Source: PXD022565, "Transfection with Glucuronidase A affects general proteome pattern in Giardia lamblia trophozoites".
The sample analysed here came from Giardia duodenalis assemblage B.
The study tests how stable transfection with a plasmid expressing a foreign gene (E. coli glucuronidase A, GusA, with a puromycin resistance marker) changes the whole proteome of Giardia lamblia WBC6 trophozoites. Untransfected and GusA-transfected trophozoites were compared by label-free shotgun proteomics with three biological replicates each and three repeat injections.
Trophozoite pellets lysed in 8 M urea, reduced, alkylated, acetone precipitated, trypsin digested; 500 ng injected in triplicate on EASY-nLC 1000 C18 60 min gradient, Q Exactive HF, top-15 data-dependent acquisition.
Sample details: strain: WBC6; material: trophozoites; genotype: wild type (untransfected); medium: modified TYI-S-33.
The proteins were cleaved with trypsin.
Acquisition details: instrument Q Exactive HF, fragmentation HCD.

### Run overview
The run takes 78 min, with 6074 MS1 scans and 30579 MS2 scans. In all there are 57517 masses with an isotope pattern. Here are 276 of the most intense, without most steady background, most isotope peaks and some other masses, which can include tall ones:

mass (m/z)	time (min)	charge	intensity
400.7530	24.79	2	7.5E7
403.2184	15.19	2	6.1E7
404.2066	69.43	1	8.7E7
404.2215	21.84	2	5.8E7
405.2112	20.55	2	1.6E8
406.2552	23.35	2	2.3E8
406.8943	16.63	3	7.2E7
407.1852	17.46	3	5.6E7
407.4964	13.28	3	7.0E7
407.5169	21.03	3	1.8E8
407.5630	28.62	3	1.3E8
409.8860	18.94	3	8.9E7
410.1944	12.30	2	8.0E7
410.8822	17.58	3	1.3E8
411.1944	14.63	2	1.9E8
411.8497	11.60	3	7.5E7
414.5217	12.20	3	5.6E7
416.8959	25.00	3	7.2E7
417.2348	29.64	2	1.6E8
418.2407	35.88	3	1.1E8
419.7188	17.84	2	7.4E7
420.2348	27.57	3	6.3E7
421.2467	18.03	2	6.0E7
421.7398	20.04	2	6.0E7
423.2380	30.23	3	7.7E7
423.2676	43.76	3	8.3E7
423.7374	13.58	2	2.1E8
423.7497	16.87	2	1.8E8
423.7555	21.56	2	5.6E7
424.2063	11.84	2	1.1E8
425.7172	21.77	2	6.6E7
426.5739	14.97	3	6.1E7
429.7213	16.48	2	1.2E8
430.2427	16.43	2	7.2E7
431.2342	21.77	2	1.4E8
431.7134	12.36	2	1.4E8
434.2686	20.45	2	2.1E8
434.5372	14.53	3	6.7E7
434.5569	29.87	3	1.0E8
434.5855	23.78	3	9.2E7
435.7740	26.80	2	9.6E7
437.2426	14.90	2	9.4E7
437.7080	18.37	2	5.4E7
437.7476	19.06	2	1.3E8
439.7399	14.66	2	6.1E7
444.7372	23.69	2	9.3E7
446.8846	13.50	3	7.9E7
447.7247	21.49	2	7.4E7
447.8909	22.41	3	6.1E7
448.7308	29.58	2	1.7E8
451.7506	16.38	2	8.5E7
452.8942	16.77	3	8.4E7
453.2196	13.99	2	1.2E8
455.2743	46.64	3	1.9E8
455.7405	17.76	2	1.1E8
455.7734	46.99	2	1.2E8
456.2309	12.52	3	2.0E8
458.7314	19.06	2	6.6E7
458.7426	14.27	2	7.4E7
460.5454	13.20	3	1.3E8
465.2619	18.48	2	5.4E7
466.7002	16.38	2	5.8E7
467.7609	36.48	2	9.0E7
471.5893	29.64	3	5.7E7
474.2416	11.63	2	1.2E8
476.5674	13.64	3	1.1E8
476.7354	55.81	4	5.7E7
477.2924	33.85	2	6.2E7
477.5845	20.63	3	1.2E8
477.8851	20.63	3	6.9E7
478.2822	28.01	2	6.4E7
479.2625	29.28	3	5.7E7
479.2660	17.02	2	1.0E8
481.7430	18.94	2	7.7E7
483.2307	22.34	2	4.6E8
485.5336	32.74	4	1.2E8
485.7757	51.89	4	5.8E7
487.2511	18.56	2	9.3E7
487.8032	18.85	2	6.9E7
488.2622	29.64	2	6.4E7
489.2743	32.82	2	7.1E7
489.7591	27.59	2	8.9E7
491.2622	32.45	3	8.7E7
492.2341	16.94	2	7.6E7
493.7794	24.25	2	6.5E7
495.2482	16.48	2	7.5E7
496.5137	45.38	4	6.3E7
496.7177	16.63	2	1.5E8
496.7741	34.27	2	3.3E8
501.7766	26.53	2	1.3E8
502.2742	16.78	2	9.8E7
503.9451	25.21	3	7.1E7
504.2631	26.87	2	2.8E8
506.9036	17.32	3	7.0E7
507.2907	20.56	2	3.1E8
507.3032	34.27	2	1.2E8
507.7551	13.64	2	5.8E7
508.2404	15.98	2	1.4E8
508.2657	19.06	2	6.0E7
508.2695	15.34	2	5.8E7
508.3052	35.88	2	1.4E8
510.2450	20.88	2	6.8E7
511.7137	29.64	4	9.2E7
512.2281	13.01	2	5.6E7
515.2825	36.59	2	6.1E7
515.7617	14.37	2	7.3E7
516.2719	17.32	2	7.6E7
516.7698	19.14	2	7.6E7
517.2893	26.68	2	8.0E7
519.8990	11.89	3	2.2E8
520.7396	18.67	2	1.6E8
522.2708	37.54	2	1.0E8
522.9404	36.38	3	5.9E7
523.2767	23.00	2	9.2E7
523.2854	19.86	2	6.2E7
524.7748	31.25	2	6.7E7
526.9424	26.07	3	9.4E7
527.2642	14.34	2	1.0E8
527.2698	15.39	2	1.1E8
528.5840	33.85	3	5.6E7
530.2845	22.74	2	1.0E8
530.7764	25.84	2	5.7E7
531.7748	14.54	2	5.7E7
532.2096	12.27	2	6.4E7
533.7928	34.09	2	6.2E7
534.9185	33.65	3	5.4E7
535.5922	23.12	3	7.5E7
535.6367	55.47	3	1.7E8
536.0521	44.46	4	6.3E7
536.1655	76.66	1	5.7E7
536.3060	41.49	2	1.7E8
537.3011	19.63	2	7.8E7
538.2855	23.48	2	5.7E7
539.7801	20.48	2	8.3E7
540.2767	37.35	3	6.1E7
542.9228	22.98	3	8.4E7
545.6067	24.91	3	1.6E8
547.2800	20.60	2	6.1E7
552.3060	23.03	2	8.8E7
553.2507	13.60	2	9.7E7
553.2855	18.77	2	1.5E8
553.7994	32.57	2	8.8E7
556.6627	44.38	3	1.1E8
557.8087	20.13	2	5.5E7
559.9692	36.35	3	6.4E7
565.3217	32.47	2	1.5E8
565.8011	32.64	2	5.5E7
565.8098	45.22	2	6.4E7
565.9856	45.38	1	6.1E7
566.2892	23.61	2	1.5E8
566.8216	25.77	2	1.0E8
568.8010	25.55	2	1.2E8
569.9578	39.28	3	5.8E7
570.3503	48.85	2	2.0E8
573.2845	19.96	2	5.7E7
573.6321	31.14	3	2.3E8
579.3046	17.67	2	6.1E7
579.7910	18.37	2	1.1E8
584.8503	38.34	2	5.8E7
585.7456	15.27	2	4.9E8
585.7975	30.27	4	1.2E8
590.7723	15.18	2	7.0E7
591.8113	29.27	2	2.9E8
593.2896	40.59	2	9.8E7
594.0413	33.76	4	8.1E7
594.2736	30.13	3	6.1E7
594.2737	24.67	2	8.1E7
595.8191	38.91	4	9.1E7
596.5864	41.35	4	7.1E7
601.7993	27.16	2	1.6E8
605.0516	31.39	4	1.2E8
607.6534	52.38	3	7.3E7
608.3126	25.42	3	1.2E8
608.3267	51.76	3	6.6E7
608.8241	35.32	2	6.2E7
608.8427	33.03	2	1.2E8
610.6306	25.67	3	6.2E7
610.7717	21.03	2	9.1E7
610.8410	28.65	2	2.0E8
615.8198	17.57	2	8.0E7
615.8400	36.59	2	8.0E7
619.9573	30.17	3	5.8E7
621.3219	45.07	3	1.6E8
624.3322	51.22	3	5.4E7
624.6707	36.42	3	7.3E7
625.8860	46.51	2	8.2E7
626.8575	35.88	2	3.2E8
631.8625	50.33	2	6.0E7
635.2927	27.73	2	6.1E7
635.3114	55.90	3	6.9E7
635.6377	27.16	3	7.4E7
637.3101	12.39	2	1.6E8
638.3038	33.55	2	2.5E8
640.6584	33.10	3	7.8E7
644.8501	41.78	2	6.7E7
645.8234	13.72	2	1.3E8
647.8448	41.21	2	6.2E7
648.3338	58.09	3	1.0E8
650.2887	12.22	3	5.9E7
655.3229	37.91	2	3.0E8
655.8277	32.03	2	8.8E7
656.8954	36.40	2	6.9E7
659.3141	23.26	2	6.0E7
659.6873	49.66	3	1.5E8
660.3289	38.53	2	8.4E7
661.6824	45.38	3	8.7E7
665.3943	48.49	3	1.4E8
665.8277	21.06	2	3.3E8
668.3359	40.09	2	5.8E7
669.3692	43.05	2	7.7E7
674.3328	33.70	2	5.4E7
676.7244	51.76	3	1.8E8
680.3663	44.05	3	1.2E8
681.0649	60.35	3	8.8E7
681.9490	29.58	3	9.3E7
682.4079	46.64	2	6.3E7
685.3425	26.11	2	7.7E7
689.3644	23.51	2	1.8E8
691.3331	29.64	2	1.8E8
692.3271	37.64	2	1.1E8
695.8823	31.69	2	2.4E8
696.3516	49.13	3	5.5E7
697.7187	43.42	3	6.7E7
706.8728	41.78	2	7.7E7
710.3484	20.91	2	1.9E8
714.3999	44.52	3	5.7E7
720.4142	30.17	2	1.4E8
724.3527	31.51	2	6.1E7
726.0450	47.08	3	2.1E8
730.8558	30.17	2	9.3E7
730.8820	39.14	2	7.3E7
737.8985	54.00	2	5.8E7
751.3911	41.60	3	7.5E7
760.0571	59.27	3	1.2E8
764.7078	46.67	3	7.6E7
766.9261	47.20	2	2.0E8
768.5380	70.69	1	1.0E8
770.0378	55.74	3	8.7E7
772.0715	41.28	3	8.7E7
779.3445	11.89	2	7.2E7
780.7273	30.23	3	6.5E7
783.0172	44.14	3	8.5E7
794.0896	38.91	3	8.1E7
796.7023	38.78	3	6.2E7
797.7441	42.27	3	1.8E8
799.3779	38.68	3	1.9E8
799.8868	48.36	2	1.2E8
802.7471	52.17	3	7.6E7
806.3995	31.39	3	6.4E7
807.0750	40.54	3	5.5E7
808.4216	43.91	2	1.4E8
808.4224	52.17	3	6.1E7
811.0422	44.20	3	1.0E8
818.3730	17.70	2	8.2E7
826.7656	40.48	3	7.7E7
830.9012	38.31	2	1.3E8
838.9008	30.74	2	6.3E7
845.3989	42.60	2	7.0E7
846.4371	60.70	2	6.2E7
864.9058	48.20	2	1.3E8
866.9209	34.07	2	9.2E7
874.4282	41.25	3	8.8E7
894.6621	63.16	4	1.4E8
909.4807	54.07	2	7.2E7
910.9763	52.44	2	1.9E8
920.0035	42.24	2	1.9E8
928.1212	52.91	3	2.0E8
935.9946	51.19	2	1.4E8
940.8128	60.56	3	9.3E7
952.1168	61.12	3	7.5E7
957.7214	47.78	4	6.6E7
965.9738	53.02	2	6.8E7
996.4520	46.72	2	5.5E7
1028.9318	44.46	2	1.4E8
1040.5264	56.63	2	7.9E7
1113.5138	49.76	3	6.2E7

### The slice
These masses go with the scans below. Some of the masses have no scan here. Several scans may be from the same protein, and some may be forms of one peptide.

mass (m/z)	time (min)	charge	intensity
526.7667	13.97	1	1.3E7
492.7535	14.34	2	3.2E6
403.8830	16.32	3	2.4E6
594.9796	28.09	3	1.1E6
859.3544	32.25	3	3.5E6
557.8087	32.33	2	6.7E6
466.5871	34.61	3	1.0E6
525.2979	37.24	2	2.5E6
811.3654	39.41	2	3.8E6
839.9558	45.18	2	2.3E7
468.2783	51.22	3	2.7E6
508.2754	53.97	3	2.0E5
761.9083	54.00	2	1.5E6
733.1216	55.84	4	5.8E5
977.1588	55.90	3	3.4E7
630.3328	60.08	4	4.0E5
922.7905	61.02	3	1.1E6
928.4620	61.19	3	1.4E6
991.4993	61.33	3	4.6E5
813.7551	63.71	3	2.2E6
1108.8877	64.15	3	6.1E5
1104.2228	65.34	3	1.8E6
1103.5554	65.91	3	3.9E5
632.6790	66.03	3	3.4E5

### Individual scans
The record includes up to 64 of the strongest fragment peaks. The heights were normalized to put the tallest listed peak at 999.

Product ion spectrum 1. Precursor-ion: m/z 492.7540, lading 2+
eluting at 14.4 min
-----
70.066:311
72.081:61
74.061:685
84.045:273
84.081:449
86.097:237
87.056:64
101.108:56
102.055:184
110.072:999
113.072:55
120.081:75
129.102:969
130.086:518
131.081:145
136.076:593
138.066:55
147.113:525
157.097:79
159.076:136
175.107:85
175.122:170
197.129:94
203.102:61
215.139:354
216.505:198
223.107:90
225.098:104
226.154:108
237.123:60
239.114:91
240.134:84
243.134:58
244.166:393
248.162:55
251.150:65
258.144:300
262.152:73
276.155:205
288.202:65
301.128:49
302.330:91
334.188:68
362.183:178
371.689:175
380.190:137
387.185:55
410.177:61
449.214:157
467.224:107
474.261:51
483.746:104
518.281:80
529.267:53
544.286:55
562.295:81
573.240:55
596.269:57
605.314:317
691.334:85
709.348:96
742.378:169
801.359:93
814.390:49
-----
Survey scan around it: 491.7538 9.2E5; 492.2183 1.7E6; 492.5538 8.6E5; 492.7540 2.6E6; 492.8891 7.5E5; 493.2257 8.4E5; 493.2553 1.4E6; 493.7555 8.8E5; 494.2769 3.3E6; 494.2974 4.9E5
Matched peaks: immonium E-H2O at 84.045, immonium K-NH3 at 84.081, immonium L/I at 86.097, immonium K at 101.108, a1 at 102.055, immonium H at 110.072, y1-H2O at 129.102, y1-NH3 at 130.086, y1 at 147.113, a2 at 215.139, HS internal at 225.098, b2 at 243.134, LH internal at 251.150, y2-H2O at 258.144, y2 at 276.155, b3-H2O at 362.183, y6(2+) at 371.689, b3 at 380.190, y3-H2O at 387.185, b4-H2O at 449.214, b4 at 467.224, precursor-H2O(2+) at 483.746, y4 at 518.281, b5-H2O at 562.295, y5 at 605.314, b6-H2O at 691.334, b6 at 709.348, y6 at 742.378
Interpretation: ELHSLEEK (prob. 0.99)

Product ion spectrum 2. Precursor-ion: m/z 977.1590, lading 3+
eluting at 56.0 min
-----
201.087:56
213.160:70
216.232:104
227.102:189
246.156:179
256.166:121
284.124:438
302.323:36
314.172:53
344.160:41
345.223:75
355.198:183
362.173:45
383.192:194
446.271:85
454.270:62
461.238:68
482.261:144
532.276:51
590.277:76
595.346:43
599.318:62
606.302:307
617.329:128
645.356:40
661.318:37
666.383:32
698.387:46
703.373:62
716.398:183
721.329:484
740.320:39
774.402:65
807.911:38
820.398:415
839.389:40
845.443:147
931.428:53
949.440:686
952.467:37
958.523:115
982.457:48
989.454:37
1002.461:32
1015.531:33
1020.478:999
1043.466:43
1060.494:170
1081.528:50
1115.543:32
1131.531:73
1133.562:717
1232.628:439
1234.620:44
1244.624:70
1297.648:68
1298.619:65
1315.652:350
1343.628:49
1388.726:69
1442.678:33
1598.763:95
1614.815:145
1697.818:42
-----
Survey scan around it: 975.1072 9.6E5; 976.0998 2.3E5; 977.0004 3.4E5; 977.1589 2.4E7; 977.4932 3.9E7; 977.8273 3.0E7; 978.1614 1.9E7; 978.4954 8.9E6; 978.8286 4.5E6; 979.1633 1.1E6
Matched peaks: AE internal at 201.087, VI internal at 213.160, PE internal at 227.102, y2 at 246.156, b3 at 256.166, PEG internal at 284.124, IAE internal at 314.172, PTY-H2O internal at 344.160, y3 at 345.223, PTY internal at 362.173, PEGV internal at 383.192, y4 at 446.271, b5 at 454.270, PTYV internal at 461.238, PEGVV internal at 482.261, PEGVVI internal at 595.346, b6-H2O at 599.318, y5 at 606.302, b6 at 617.329, b7-H2O at 698.387, b7 at 716.398, y6 at 721.329, y15(2+) at 807.911, y7 at 820.398, b8 at 845.443, y8-H2O at 931.428, y8 at 949.440, b9 at 958.523, y9-H2O at 1002.461, y9 at 1020.478, y10-H2O at 1115.543, y10 at 1133.562, y11 at 1232.628, b12 at 1244.624, b13-H2O at 1297.648, b13-NH3 at 1298.619, b13 at 1315.652, y13 at 1388.726, b16 at 1598.763, y15 at 1614.815
Interpretation: ALAPTYVELGDNAPEGVVIAEVDC(cam)TVAR (prob. 0.99)

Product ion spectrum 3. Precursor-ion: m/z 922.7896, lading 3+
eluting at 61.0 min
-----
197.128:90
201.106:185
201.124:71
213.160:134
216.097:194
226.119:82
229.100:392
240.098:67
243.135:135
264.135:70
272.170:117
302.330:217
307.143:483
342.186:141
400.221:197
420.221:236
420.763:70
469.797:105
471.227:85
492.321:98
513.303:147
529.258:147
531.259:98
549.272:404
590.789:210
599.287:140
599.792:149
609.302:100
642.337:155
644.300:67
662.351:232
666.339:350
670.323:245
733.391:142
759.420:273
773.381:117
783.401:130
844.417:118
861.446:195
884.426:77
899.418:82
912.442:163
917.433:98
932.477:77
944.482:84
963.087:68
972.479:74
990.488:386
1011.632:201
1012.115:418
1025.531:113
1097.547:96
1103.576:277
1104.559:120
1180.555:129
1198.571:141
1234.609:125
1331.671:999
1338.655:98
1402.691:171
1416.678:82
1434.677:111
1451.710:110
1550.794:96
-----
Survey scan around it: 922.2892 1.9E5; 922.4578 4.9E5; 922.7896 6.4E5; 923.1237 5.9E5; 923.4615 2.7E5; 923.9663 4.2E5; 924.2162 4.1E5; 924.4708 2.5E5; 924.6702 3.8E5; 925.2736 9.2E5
Matched peaks: PM-CO internal at 201.106, SQ internal at 216.097, PM internal at 229.100, IE internal at 243.135, y2 at 307.143, b4 at 400.221, y3 at 420.221, PMIE internal at 471.227, b5 at 513.303, y4-H2O at 531.259, y4 at 549.272, PMIEQ internal at 599.287, y10-NH3(2+) at 609.302, b6 at 642.337, y5 at 662.351, y11(2+) at 666.339, PMIEQA internal at 670.323, y6 at 733.391, b7 at 773.381, y7-NH3 at 844.417, y7 at 861.446, b9-H2O at 899.418, b9 at 917.433, y17-H2O(2+) at 944.482, y8-H2O at 972.479, y8 at 990.488, b11-H2O at 1097.547, y9 at 1103.576, b12-H2O at 1198.571, y10 at 1234.609, y11 at 1331.671, y12 at 1402.691, b14-H2O at 1416.678, b14 at 1434.677
Interpretation: IASQIEMSGPTTFAPMIEQAIEIC(cam)K picked at isotope +1 (prob. 0.99)

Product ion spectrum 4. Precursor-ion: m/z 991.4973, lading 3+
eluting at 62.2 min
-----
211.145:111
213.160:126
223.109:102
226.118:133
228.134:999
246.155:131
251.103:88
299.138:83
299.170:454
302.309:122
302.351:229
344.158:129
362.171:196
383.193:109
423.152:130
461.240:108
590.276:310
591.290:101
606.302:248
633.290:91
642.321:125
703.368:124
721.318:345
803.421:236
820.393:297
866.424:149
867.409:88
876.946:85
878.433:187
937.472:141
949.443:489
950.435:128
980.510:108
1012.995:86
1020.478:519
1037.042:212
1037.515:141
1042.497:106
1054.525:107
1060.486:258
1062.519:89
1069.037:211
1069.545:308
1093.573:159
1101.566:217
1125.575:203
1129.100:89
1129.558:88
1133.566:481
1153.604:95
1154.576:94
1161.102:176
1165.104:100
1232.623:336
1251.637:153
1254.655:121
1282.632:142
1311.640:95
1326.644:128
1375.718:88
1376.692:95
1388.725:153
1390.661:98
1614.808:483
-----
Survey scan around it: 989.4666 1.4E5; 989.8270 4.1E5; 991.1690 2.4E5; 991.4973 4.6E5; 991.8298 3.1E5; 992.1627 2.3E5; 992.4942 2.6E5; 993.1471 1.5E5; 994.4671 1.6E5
Matched peaks: VI internal at 213.160, b2 at 228.134, y2 at 246.155, b3 at 299.170, PTY-H2O internal at 344.158, PTY internal at 362.171, PEGV internal at 383.193, PTYV internal at 461.240, PTYVE internal at 590.276, y5 at 606.302, b6-H2O at 642.321, PTYVEL internal at 703.368, y6 at 721.318, y7 at 820.393, y8 at 949.443, y9 at 1020.478, y10 at 1133.566, y11 at 1232.623, y13 at 1388.725, y15 at 1614.808
Interpretation: (carb)-ALAPTYVELGDNAPEGVVIAEVDC(cam)TVAR (prob. 0.40) or something unlisted (prob. 0.60)

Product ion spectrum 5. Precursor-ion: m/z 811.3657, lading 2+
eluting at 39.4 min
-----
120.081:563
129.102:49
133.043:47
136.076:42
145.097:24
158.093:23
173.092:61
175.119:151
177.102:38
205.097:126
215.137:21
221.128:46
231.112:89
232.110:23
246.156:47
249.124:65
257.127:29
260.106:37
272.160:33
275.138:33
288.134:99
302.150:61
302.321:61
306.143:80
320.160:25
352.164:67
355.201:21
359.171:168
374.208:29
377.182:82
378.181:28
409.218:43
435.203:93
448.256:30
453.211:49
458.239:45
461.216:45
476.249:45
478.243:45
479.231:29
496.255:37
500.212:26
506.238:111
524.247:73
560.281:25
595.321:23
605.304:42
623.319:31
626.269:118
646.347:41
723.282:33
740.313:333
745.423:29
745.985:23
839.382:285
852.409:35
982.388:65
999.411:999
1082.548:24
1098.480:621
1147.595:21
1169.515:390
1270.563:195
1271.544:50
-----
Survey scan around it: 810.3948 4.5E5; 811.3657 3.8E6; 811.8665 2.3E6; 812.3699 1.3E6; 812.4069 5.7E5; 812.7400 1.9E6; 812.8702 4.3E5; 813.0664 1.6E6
Matched peaks: immonium F at 120.081, immonium C(cam) at 133.043, immonium Y at 136.076, TA-CO internal at 145.097, y1-NH3 at 158.093, TA internal at 173.092, y1 at 175.119, a2 at 177.102, b2 at 205.097, FT-CO internal at 221.128, FT-H2O internal at 231.112, VC(cam)-CO internal at 232.110, y2 at 246.156, FT internal at 249.124, VC(cam) internal at 260.106, TAV internal at 272.160, GFT-H2O internal at 288.134, FTA-H2O internal at 302.150, GFT internal at 306.143, FTA internal at 320.160, b3 at 352.164, GFTA internal at 377.182, y3 at 409.218, b4-H2O at 435.203, b4 at 453.211, a5 at 496.255, y8(2+) at 500.212, b5-H2O at 506.238, b5 at 524.247, a6 at 595.321, b6-H2O at 605.304, b6 at 623.319, y5 at 626.269, y6-NH3 at 723.282, y6 at 740.313, y7 at 839.382, y8-NH3 at 982.388, y8 at 999.411, y9 at 1098.480, y10 at 1169.515, y11 at 1270.563
Interpretation: FGFTAVC(cam)VNGC(cam)YAR (prob. 0.99)

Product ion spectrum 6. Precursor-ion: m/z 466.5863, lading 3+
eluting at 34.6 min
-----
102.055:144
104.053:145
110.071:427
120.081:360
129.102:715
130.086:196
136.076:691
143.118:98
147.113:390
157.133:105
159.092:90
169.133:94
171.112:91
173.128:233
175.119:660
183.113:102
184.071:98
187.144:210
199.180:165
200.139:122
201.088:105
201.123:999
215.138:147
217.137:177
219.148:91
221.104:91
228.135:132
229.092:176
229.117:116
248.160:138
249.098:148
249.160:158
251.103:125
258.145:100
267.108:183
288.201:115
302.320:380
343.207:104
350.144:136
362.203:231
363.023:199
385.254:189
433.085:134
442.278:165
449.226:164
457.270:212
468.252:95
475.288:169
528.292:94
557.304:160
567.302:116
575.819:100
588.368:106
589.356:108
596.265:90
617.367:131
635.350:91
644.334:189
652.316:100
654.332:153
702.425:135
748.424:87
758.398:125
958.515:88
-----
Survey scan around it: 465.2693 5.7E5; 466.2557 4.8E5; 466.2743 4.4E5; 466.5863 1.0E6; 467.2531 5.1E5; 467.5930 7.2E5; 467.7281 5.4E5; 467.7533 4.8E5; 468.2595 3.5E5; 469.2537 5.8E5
Matched peaks: immonium E at 102.055, immonium H at 110.071, y1-H2O at 129.102, y1-NH3 at 130.086, y1 at 147.113, a2 at 201.123, b2 at 229.117, y2 at 248.160, y3 at 362.203, y4-H2O at 457.270, y4 at 475.288, y10-H2O(2+) at 575.819, y5 at 588.368, b5 at 596.265
Interpretation: DIEHTVNLLNTK picked at isotope +1 (prob. 0.99)

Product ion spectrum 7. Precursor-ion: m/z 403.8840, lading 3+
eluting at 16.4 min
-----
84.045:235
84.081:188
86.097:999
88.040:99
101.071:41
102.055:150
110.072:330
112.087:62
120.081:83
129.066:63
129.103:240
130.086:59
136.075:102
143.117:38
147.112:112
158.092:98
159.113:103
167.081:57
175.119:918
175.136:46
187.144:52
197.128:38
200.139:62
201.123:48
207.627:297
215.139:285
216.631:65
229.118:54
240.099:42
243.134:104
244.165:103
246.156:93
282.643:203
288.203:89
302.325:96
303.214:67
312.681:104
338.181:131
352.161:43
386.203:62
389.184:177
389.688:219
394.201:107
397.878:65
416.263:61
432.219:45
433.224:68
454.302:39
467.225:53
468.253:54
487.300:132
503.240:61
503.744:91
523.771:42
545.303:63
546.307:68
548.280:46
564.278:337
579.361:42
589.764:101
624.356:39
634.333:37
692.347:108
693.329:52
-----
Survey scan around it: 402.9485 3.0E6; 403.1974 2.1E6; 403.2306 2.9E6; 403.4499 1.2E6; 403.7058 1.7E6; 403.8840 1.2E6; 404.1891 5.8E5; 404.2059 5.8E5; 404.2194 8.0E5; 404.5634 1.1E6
Matched peaks: immonium E-H2O at 84.045, immonium L/I at 86.097, a1 at 101.071, immonium E at 102.055, immonium H at 110.072, immonium R-NH3 at 112.087, y1-NH3 at 158.092, y1 at 175.119, b2-NH3 at 240.099, y5(2+) at 312.681, SLH internal at 338.181, b7-NH3(2+) at 389.184, precursor-H2O(3+) at 397.878, y3 at 416.263, ESLH internal at 467.225, y8-H2O(2+) at 468.253, y4 at 487.300, y5 at 624.356
Interpretation: QQESLHAIQR (prob. 0.90)

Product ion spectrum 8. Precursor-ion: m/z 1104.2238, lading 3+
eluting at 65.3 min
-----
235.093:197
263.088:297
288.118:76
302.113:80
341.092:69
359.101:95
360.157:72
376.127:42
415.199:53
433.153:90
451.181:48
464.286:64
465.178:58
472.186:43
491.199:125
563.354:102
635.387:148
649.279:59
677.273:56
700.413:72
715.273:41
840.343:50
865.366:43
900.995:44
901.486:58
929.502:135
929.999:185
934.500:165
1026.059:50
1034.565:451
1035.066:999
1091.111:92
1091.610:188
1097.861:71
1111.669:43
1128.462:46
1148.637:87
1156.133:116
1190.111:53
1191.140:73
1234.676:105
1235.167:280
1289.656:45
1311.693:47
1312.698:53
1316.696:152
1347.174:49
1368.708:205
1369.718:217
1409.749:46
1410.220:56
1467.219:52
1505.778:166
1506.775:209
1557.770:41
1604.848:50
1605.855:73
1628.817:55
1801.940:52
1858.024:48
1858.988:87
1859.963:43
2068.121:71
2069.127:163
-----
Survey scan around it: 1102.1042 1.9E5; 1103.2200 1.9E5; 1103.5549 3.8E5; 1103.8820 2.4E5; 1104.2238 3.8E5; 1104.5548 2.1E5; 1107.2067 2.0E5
Matched peaks: a2 at 235.093, b2 at 263.088, SAE internal at 288.118, MID internal at 360.157, IDW internal at 415.199, YSAE internal at 451.181, PIGPV internal at 464.286, DWY internal at 465.178, b4 at 491.199, PIGPVV internal at 563.354, y5 at 635.387, b5 at 677.273, b6 at 840.343, y16(2+) at 900.995, y17(2+) at 929.502, y17(2+) M+1 at 929.999, y8 at 934.500, y19-NH3(2+) at 1026.059, y19(2+) at 1034.565, y19(2+) M+1 at 1035.066, y20(2+) at 1091.111, y20(2+) M+1 at 1091.610, y10 at 1148.637, y22(2+) at 1191.140, y23(2+) at 1234.676, y11 at 1311.693, y11 M+1 at 1312.698, y12 at 1368.708, y12 M+1 at 1369.718, b26(2+) at 1467.219, y13 at 1505.778, y13 M+1 at 1506.775, y14 at 1604.848, y14 M+1 at 1605.855, y19 at 2068.121, y19 M+1 at 2069.127
Interpretation: MMIDWYSAEIPIGPVVHGYLTPSDIFISR picked at isotope +3 (prob. 0.99)

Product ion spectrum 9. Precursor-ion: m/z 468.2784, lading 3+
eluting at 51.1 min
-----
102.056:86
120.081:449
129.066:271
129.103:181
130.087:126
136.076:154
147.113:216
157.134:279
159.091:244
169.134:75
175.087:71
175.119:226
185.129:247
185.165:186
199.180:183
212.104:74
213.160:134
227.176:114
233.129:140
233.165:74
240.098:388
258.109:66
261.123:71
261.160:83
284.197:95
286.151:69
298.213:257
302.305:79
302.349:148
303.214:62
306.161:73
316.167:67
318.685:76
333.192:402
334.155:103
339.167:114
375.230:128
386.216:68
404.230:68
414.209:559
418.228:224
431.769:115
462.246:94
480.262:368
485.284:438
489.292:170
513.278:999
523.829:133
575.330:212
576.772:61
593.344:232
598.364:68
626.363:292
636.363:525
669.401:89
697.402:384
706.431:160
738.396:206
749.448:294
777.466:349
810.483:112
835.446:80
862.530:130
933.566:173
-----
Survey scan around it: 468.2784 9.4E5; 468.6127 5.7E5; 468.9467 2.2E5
Matched peaks: immonium E at 102.056, immonium F at 120.081, y1-H2O at 129.103, y1-NH3 at 130.087, y1 at 147.113, LA-CO internal at 157.134, immonium W at 159.091, LA internal at 185.129, VL-CO internal at 185.165, LI-CO internal at 199.180, VL internal at 213.160, LI internal at 227.176, IF-CO internal at 233.165, EQ-H2O internal at 240.098, EQ internal at 258.109, IF internal at 261.160, VLA internal at 284.197, b2 at 286.151, LAL internal at 298.213, FW-CO internal at 306.161, y2-NH3 at 316.167, y2 at 333.192, FW internal at 334.155, a3 at 386.216, b3 at 414.209, y3-H2O at 462.246, y3 at 480.262, a4 at 485.284, b4 at 513.278, y4-H2O at 575.330, y4 at 593.344, a5 at 598.364, b5 at 626.363, a6 at 669.401, b6 at 697.402, y5 at 706.431, y6 at 777.466, b7 at 810.483
Interpretation: REQVLALIFWK (prob. 0.90)

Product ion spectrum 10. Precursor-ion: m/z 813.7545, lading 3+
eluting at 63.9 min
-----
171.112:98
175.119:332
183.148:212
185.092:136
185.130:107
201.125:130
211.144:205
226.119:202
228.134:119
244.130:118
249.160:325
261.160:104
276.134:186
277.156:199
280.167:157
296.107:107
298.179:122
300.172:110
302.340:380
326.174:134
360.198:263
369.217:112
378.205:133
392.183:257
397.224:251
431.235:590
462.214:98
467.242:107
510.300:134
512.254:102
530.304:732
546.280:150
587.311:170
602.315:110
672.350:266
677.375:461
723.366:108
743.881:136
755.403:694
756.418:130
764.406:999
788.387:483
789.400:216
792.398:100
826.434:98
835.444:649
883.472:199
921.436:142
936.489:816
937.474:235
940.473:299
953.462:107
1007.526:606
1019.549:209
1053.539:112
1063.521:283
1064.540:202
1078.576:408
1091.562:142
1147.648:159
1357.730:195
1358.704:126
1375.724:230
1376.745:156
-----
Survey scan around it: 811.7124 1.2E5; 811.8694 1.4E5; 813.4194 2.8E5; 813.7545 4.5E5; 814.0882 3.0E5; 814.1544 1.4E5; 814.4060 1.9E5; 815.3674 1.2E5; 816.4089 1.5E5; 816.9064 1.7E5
Matched peaks: VA internal at 171.112, y1 at 175.119, PL-CO internal at 183.148, PS internal at 185.092, LA internal at 185.130, SL internal at 201.125, PL internal at 211.144, QP internal at 226.119, AAT internal at 244.130, a2 at 249.160, FQ internal at 276.134, b2 at 277.156, LW internal at 300.172, DPL internal at 326.174, y3 at 360.198, b3 at 392.183, PLW internal at 397.224, y4 at 431.235, WFQ internal at 462.214, DPLW internal at 512.254, y5 at 530.304, b5 at 602.315, PLWFQ internal at 672.350, y6 at 677.375, y15-NH3(2+) at 743.881, y7 at 764.406, b6 at 788.387, y8 at 835.444, y9 at 936.489, y10 at 1007.526, b8 at 1063.521, y11 at 1078.576, y14-H2O at 1357.730, y14-NH3 at 1358.704, y14 at 1375.724
Interpretation: IYDPLWFQPSLAATASFVAANR picked at isotope +1 (prob. 0.99)

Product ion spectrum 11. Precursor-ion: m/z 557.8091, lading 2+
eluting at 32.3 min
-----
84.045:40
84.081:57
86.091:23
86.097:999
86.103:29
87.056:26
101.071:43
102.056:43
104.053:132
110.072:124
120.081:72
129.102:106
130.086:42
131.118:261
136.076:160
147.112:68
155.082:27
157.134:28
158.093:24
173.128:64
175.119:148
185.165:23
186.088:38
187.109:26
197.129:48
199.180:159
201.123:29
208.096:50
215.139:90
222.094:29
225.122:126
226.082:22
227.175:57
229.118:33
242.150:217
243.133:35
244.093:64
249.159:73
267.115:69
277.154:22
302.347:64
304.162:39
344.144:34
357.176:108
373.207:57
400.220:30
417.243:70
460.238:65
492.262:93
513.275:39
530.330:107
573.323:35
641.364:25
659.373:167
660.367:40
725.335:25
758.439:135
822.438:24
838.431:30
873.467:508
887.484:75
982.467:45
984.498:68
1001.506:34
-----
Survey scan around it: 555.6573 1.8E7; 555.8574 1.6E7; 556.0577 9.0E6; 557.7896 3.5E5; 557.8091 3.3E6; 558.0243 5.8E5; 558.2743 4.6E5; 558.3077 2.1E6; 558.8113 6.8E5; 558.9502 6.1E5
Matched peaks: immonium E-H2O at 84.045, immonium L/I at 86.097, immonium Q at 101.071, immonium E at 102.056, y1-NH3 at 158.093, y1 at 175.119, IL-CO internal at 199.180, VE-CO internal at 201.123, EI-CO internal at 215.139, b2-NH3 at 225.122, IL internal at 227.175, VE internal at 229.118, b2 at 242.150, EI internal at 243.133, QD internal at 244.093, y2 at 304.162, DVE internal at 344.144, b3 at 357.176, y3-NH3 at 400.220, y3 at 417.243, y8-H2O(2+) at 492.262, y4 at 530.330, y5-H2O at 641.364, y5 at 659.373, y6 at 758.439, y7 at 873.467, y8-NH3 at 984.498
Interpretation: LQDVEILER (prob. 0.99)

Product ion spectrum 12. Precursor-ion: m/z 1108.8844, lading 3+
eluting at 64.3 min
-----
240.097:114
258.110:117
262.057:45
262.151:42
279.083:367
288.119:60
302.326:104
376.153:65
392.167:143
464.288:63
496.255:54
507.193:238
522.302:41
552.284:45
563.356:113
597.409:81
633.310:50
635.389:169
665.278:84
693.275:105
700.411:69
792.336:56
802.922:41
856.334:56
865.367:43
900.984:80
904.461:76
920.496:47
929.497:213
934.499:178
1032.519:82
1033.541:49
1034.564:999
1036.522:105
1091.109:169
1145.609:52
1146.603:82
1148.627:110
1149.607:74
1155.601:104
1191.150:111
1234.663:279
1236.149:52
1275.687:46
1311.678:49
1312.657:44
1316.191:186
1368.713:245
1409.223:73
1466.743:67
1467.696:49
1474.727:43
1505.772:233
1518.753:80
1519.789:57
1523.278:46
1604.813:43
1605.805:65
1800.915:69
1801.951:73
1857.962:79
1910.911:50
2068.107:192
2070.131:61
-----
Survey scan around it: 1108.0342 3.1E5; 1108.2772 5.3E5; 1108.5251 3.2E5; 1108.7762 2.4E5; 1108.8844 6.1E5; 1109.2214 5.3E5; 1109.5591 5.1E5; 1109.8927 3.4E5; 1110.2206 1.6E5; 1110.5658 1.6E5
Matched peaks: y2 at 262.151, b2 at 279.083, SAE internal at 288.119, M(ox)ID internal at 376.153, b3 at 392.167, PIGPV internal at 464.288, b4 at 507.193, y4 at 522.302, PIGPVV internal at 563.356, y5 at 635.389, a5 at 665.278, b5 at 693.275, b6-CH4SO at 792.336, y14(2+) at 802.922, b6 at 856.334, y16(2+) at 900.984, y17-H2O(2+) at 920.496, y17(2+) at 929.497, y8 at 934.499, y19(2+) at 1034.564, y20(2+) at 1091.109, y10 at 1148.627, y22(2+) at 1191.150, y23(2+) at 1234.663, y11 at 1311.678, y24(2+) at 1316.191, y12 at 1368.713, y25(2+) at 1409.223, y26(2+) at 1466.743, y13 at 1505.772, y27(2+) at 1523.278, y17 at 1857.962, y19 at 2068.107
Interpretation: MM(ox)IDWYSAEIPIGPVVHGYLTPSDIFISR picked at isotope +1 (prob. 0.75) or M(ox)MIDWYSAEIPIGPVVHGYLTPSDIFISR picked at isotope +1 (prob. 0.25)
Localization is not certain.

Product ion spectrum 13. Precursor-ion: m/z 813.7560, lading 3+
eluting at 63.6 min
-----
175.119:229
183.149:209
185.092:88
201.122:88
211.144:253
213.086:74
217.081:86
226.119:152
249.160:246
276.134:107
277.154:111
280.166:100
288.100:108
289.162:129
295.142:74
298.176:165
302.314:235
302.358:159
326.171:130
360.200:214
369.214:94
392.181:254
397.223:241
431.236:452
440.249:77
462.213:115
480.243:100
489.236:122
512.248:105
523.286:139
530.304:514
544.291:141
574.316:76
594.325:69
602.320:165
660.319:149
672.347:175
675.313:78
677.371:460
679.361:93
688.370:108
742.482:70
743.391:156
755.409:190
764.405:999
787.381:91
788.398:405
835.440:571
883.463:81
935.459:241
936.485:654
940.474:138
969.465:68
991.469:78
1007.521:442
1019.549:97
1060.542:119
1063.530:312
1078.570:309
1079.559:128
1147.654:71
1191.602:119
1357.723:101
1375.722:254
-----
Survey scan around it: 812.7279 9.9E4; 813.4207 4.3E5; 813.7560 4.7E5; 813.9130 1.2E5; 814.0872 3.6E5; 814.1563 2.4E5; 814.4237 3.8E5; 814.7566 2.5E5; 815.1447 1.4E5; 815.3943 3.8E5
Matched peaks: y1 at 175.119, PL-CO internal at 183.149, PS internal at 185.092, SL internal at 201.122, PL internal at 211.144, DP internal at 213.086, QP internal at 226.119, a2 at 249.160, FQ internal at 276.134, b2 at 277.154, PSL-H2O internal at 280.166, y2 at 289.162, PSL internal at 298.176, DPL internal at 326.171, y3 at 360.200, PSLA internal at 369.214, b3 at 392.181, PLW internal at 397.223, y4 at 431.236, PSLAA internal at 440.249, WFQ internal at 462.213, b4 at 489.236, DPLW internal at 512.248, y5 at 530.304, PLWF internal at 544.291, b5 at 602.320, PLWFQ internal at 672.347, y6 at 677.371, y14-H2O(2+) at 679.361, y14(2+) at 688.370, y15-H2O(2+) at 743.391, y7 at 764.405, b6 at 788.398, y8 at 835.440, b7 at 935.459, y9 at 936.485, y10 at 1007.521, y11-H2O at 1060.542, b8 at 1063.530, y11 at 1078.570, y14-H2O at 1357.723, y14 at 1375.722
Interpretation: IYDPLWFQPSLAATASFVAANR picked at isotope +1 (prob. 0.99)

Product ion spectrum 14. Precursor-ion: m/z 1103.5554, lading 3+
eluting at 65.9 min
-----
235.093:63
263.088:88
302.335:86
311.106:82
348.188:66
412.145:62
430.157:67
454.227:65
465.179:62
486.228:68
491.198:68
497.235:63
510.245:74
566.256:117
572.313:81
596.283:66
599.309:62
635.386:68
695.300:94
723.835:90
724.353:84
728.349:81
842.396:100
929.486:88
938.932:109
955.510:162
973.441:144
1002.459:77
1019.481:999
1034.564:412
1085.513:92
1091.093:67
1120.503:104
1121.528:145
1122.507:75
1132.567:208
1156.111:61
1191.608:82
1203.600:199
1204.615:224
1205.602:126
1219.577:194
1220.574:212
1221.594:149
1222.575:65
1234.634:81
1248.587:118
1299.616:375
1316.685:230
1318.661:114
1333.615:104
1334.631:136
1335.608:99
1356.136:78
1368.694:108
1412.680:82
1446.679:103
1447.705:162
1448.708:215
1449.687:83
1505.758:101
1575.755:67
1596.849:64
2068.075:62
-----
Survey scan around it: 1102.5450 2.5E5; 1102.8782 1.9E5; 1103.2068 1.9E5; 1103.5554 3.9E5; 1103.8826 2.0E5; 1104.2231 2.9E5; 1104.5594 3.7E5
Matched peaks: a2 at 235.093, b2 at 263.088, b4 at 491.198, y5 at 635.386, y17(2+) at 929.486, y19(2+) at 1034.564, y20(2+) at 1091.093, y23(2+) at 1234.634, y12 at 1368.694, y13 at 1505.758, y19 at 2068.075
Interpretation: MMIDWYSAEIPIGPVVHGYLTPSDIFISR picked at isotope +1 (prob. 0.90)

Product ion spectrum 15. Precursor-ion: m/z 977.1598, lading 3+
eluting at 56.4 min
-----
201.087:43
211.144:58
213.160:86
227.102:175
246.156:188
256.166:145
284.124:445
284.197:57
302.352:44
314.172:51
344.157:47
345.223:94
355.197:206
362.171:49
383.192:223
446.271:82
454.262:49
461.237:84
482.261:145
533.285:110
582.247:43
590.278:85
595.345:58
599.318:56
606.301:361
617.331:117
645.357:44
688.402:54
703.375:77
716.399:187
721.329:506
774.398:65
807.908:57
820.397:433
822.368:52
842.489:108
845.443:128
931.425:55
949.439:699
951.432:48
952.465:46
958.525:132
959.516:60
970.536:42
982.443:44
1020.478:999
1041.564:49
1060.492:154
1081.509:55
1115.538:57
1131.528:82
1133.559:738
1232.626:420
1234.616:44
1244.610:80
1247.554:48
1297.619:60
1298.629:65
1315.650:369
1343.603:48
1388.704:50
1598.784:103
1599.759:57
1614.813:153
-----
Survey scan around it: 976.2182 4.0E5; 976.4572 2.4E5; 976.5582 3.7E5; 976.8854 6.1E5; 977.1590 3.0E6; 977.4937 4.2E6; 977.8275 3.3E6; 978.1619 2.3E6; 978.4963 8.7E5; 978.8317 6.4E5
The same precursor as scan 2 and at about the same time. Shared peaks include scan 2's y7, y8, y9, y10, y11, y13, y15 and y15(2+).
Matched peaks: AE internal at 201.087, VI internal at 213.160, PE internal at 227.102, y2 at 246.156, b3 at 256.166, PEG internal at 284.124, VIA internal at 284.197, IAE internal at 314.172, y3 at 345.223, PTY internal at 362.171, PEGV internal at 383.192, y4 at 446.271, b5 at 454.262, PTYV internal at 461.237, PEGVV internal at 482.261, PTYVE internal at 590.278, PEGVVI internal at 595.345, b6-H2O at 599.318, y5 at 606.301, b6 at 617.331, a7 at 688.402, b7 at 716.399, y6 at 721.329, y15(2+) at 807.908, y7 at 820.397, b8 at 845.443, y8-H2O at 931.425, y8 at 949.439, b9 at 958.525, y9 at 1020.478, y10-H2O at 1115.538, y10 at 1133.559, y11 at 1232.626, b12 at 1244.610, b13-NH3 at 1298.629, b13 at 1315.650, y13 at 1388.704, b16 at 1598.784, y15 at 1614.813
Interpretation: ALAPTYVELGDNAPEGVVIAEVDC(cam)TVAR (prob. 0.99)

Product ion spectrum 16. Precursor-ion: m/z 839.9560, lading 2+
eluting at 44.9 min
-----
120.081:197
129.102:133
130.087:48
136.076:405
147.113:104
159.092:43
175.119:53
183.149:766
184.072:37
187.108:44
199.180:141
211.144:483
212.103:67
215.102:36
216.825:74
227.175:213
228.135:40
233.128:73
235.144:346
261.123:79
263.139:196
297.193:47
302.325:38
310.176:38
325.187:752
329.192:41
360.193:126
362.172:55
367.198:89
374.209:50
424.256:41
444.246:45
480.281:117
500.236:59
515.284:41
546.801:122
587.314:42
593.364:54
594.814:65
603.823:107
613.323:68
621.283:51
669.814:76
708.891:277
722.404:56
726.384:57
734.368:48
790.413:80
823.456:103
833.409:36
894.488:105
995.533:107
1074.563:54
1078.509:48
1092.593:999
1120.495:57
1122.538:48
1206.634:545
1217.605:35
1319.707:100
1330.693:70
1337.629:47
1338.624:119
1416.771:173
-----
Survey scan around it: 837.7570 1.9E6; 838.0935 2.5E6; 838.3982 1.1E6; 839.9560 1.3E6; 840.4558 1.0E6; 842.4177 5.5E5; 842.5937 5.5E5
Matched peaks: y1-H2O at 129.102, y1-NH3 at 130.087, immonium Y at 136.076, y1 at 147.113, PI-CO internal at 183.149, IL-CO internal at 199.180, PI internal at 211.144, NP internal at 212.103, IL internal at 227.175, IN internal at 228.135, YP-CO internal at 233.128, a2 at 235.144, YP internal at 261.123, b2 at 263.139, y2 at 310.176, PIN internal at 325.187, b3 at 360.193, y3 at 367.198, YPI internal at 374.209, y4 at 480.281, PTATE internal at 500.236, y10(2+) at 546.801, b5 at 587.314, y5 at 593.364, y11-H2O(2+) at 594.814, y11(2+) at 603.823, PTATEI internal at 613.323, y13(2+) at 708.891, y6 at 722.404, y14(2+) at 790.413, y7 at 823.456, y8 at 894.488, y9 at 995.533, y10 at 1092.593, y11 at 1206.634, y12 at 1319.707, y13 at 1416.771
Interpretation: VYPINPTATEILGYK (prob. 0.99)

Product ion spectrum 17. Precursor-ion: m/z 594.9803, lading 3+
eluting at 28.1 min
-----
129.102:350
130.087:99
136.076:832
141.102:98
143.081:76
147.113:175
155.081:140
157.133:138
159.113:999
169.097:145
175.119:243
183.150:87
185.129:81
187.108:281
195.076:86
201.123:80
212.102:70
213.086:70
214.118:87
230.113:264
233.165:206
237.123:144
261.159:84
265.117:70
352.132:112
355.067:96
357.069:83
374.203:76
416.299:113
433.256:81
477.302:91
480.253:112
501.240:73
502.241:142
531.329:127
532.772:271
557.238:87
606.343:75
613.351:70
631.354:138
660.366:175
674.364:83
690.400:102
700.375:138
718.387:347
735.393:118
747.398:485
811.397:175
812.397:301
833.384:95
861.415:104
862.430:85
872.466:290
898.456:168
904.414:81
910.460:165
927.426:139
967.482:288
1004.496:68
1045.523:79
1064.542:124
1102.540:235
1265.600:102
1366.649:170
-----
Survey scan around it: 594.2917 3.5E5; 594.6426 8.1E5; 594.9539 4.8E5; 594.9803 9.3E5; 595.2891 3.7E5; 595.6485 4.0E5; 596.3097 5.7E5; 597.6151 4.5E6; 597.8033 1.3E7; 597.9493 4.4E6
Matched peaks: immonium Y at 136.076, y1 at 175.119, y6(2+) at 374.203, y3 at 416.299, b3 at 433.256, y4 at 531.329, y9(2+) at 532.772, b5-H2O at 613.351, b5 at 631.354, y5 at 660.366, b6-H2O at 700.375, b6 at 718.387, y6 at 747.398, b8 at 872.466, y7 at 910.460, y8 at 967.482, y9 at 1064.542
Interpretation: YRLPTSPGYSEDLKR picked at isotope +1 (prob. 0.99)

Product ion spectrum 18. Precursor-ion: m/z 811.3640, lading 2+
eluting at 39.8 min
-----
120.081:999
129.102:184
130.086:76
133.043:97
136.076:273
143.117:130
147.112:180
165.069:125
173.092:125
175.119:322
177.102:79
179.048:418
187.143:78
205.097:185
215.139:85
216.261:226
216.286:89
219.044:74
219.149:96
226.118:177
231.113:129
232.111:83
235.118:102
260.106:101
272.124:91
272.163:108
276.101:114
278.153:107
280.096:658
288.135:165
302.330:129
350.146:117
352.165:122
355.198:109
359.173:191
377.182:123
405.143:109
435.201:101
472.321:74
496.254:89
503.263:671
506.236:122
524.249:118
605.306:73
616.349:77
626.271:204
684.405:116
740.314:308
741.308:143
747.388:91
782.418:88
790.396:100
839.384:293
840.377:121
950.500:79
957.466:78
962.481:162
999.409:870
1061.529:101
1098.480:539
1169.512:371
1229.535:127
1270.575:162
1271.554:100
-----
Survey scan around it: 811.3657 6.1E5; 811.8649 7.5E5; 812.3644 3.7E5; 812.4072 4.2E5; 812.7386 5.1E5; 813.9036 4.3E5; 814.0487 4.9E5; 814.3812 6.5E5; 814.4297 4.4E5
The same precursor as scan 5 and at about the same time. Shared peaks include that scan's y1, y5, y6, y7, y8, y9, y10 and y11.
Matched peaks: immonium F at 120.081, immonium C(cam) at 133.043, immonium Y at 136.076, TA internal at 173.092, y1 at 175.119, a2 at 177.102, b2 at 205.097, VC(cam)-CO internal at 232.111, VC(cam) internal at 260.106, TAV internal at 272.163, b3 at 352.165, VC(cam)V internal at 359.173, GFTA internal at 377.182, b4-H2O at 435.201, a5 at 496.254, b5-H2O at 506.236, b5 at 524.249, b6-H2O at 605.306, y5 at 626.271, y6 at 740.314, y7 at 839.384, y8 at 999.409, y9 at 1098.480, y10 at 1169.512, y11 at 1270.575
Interpretation: FGFTAVC(cam)VNGC(cam)YAR (prob. 0.99)

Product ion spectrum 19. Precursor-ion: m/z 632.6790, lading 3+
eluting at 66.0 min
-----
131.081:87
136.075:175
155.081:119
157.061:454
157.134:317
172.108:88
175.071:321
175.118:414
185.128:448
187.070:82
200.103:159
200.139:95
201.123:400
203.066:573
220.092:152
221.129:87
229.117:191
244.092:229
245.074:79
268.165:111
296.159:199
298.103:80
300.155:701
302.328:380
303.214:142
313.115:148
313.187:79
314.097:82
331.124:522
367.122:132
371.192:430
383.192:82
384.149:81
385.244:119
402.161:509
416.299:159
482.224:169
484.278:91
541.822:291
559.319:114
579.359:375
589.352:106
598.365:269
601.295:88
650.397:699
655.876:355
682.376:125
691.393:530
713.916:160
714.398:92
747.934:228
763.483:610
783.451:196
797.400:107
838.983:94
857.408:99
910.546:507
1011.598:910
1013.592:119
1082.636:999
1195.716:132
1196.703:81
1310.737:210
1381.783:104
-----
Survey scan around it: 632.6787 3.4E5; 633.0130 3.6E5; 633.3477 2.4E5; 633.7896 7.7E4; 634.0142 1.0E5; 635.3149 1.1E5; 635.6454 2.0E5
Matched peaks: immonium Y at 136.075, AL-CO internal at 157.134, QA-CO internal at 172.108, a2 at 175.071, y1 at 175.118, AL internal at 185.128, AD internal at 187.070, QA internal at 200.103, y3-NH3(2+) at 200.139, DI-CO internal at 201.123, b2 at 203.066, DI internal at 229.117, DQ internal at 244.092, LAD internal at 300.155, y2 at 303.214, b3-H2O at 313.115, QAL internal at 313.187, b3-NH3 at 314.097, b3 at 331.124, ALAD internal at 371.192, b4-H2O at 384.149, b4 at 402.161, y3 at 416.299, y9(2+) at 541.822, y4 at 579.359, y10-H2O(2+) at 589.352, y10(2+) at 598.365, y5 at 650.397, y11(2+) at 655.876, y12(2+) at 691.393, y13(2+) at 747.934, y6 at 763.483, y14(2+) at 783.451, y7 at 910.546, y8 at 1011.598, y9 at 1082.636, y10 at 1195.716, y11 at 1310.737, y12 at 1381.783
Interpretation: SDQALADIATFLAYLKR (prob. 0.99)

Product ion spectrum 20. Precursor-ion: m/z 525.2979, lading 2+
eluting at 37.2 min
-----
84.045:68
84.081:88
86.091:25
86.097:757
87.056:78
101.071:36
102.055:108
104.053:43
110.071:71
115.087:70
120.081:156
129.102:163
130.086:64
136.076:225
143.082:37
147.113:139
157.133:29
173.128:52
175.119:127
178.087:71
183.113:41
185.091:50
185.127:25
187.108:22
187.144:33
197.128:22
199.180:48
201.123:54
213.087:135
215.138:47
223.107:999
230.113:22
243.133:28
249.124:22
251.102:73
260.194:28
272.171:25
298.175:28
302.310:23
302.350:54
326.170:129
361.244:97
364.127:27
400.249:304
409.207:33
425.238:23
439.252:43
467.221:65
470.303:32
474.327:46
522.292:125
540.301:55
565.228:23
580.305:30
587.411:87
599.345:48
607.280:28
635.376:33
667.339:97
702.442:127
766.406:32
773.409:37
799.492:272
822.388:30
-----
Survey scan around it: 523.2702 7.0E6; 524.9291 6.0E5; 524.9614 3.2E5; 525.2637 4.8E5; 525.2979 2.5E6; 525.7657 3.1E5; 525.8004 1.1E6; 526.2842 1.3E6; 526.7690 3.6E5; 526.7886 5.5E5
Matched peaks: immonium K-NH3 at 84.081, immonium L/I at 86.097, y1-H2O at 129.102, y1-NH3 at 130.086, immonium Y at 136.076, y1 at 147.113, PD-CO internal at 185.091, IT-CO internal at 187.144, IT-H2O internal at 197.128, PD internal at 213.087, IT internal at 215.138, a2 at 223.107, b2 at 251.102, y2 at 260.194, PDI internal at 326.170, y3 at 361.244, y7(2+) at 400.249, PDII internal at 439.252, y4 at 474.327, PDIIT internal at 540.301, y5 at 587.411, y6 at 702.442, y7 at 799.492
Interpretation: SYPDIITIK (prob. 0.99)

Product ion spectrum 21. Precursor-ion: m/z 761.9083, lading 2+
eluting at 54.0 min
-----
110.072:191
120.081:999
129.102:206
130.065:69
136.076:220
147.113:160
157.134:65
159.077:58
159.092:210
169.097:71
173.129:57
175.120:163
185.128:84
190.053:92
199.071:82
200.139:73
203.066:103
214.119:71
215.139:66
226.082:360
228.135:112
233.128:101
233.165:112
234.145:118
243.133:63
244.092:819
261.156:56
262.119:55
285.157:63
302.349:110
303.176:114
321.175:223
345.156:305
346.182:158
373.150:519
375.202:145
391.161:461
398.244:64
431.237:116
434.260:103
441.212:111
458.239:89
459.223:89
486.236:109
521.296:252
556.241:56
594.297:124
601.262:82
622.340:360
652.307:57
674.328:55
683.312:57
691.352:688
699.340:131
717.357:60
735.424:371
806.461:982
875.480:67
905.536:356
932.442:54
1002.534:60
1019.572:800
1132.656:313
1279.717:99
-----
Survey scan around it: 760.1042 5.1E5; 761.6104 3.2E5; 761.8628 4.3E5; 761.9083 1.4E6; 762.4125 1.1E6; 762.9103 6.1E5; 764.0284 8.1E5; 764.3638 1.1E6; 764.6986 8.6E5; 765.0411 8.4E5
Matched peaks: immonium F at 120.081, y1-H2O at 129.102, y1 at 147.113, AL-CO internal at 157.134, AL internal at 185.128, LN-CO internal at 200.139, NV internal at 214.119, LT internal at 215.139, b2-H2O at 226.082, LN internal at 228.135, y2 at 234.145, b2 at 244.092, NF internal at 262.119, NVA internal at 285.157, y3 at 321.175, b3-H2O at 373.150, NFL internal at 375.202, b3 at 391.161, y4 at 434.260, b4-H2O at 486.236, y5 at 521.296, b5-NH3 at 601.262, y6 at 622.340, b6-H2O at 699.340, b6 at 717.357, y7 at 735.424, y8 at 806.461, y9 at 905.536, b9 at 1002.534, y10 at 1019.572, y11 at 1132.656, y12 at 1279.717
Interpretation: ENFLNVALTSLSSK (prob. 0.99)

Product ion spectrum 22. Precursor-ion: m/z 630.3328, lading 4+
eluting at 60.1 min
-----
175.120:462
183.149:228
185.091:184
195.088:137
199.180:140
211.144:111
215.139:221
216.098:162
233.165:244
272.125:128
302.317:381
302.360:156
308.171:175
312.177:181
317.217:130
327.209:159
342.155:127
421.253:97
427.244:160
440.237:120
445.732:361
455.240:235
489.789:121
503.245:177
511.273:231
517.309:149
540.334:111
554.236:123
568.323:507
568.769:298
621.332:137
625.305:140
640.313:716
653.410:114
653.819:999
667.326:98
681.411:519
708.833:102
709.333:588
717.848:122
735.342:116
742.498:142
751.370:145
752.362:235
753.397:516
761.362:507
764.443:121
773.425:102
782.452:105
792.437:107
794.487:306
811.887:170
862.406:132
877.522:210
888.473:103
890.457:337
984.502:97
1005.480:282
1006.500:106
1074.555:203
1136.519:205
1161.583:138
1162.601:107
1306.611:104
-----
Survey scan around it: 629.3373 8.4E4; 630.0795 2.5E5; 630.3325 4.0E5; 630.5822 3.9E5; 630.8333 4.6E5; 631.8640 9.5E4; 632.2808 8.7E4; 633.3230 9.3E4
Matched peaks: no assignments
Interpretation: unassigned

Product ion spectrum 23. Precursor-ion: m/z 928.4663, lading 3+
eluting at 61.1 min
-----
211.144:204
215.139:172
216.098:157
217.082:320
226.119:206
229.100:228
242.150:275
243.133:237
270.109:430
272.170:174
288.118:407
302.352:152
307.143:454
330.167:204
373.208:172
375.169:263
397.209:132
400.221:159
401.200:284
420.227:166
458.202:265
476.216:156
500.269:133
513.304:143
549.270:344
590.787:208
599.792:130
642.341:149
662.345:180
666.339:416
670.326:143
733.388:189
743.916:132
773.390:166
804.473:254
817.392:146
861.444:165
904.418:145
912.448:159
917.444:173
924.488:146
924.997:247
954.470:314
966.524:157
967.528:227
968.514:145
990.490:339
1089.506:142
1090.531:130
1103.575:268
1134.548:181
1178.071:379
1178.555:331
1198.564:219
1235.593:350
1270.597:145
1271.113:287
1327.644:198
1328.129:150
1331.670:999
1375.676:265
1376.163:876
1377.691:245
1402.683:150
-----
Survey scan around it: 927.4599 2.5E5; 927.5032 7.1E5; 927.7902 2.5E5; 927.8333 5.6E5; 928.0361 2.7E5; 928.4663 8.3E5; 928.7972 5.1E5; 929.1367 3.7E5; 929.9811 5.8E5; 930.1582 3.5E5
Matched peaks: y2 at 307.143, b4 at 400.221, y3 at 420.227, b5 at 513.304, y4 at 549.270, b6 at 642.341, y5 at 662.345, y11(2+) at 666.339, PMIEQA internal at 670.326, y6 at 733.388, y14-NH3(2+) at 817.392, y7 at 861.444, y8 at 990.490, y9 at 1103.575, y11 at 1331.670
Interpretation: IASQIEM(ox)SGPTTFAPMIEQAIEIC(cam)K picked at isotope +2 (prob. 0.85) or something unlisted (prob. 0.15)

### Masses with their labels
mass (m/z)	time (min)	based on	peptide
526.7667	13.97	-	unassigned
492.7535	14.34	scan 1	ELHSLEEK
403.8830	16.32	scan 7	QQESLHAIQR
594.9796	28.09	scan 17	YRLPTSPGYSEDLKR picked at isotope +1
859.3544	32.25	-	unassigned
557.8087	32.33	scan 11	LQDVEILER
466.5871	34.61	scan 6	DIEHTVNLLNTK picked at isotope +1
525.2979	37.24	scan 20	SYPDIITIK
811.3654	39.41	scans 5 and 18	FGFTAVC(cam)VNGC(cam)YAR
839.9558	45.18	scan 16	VYPINPTATEILGYK
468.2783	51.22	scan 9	REQVLALIFWK
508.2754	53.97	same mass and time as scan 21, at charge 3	ENFLNVALTSLSSK
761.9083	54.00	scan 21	ENFLNVALTSLSSK
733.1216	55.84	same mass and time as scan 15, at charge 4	ALAPTYVELGDNAPEGVVIAEVDC(cam)TVAR
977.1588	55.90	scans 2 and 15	ALAPTYVELGDNAPEGVVIAEVDC(cam)TVAR
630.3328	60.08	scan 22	unassigned
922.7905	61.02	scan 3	IASQIEMSGPTTFAPMIEQAIEIC(cam)K picked at isotope +1
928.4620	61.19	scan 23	IASQIEM(ox)SGPTTFAPMIEQAIEIC(cam)K picked at isotope +2
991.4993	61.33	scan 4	(carb)-ALAPTYVELGDNAPEGVVIAEVDC(cam)TVAR (only a guess)
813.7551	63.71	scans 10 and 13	IYDPLWFQPSLAATASFVAANR picked at isotope +1
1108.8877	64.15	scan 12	MM(ox)IDWYSAEIPIGPVVHGYLTPSDIFISR picked at isotope +1 (site uncertain)
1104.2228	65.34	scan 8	MMIDWYSAEIPIGPVVHGYLTPSDIFISR picked at isotope +3
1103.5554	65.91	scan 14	MMIDWYSAEIPIGPVVHGYLTPSDIFISR picked at isotope +1
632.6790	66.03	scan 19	SDQALADIATFLAYLKR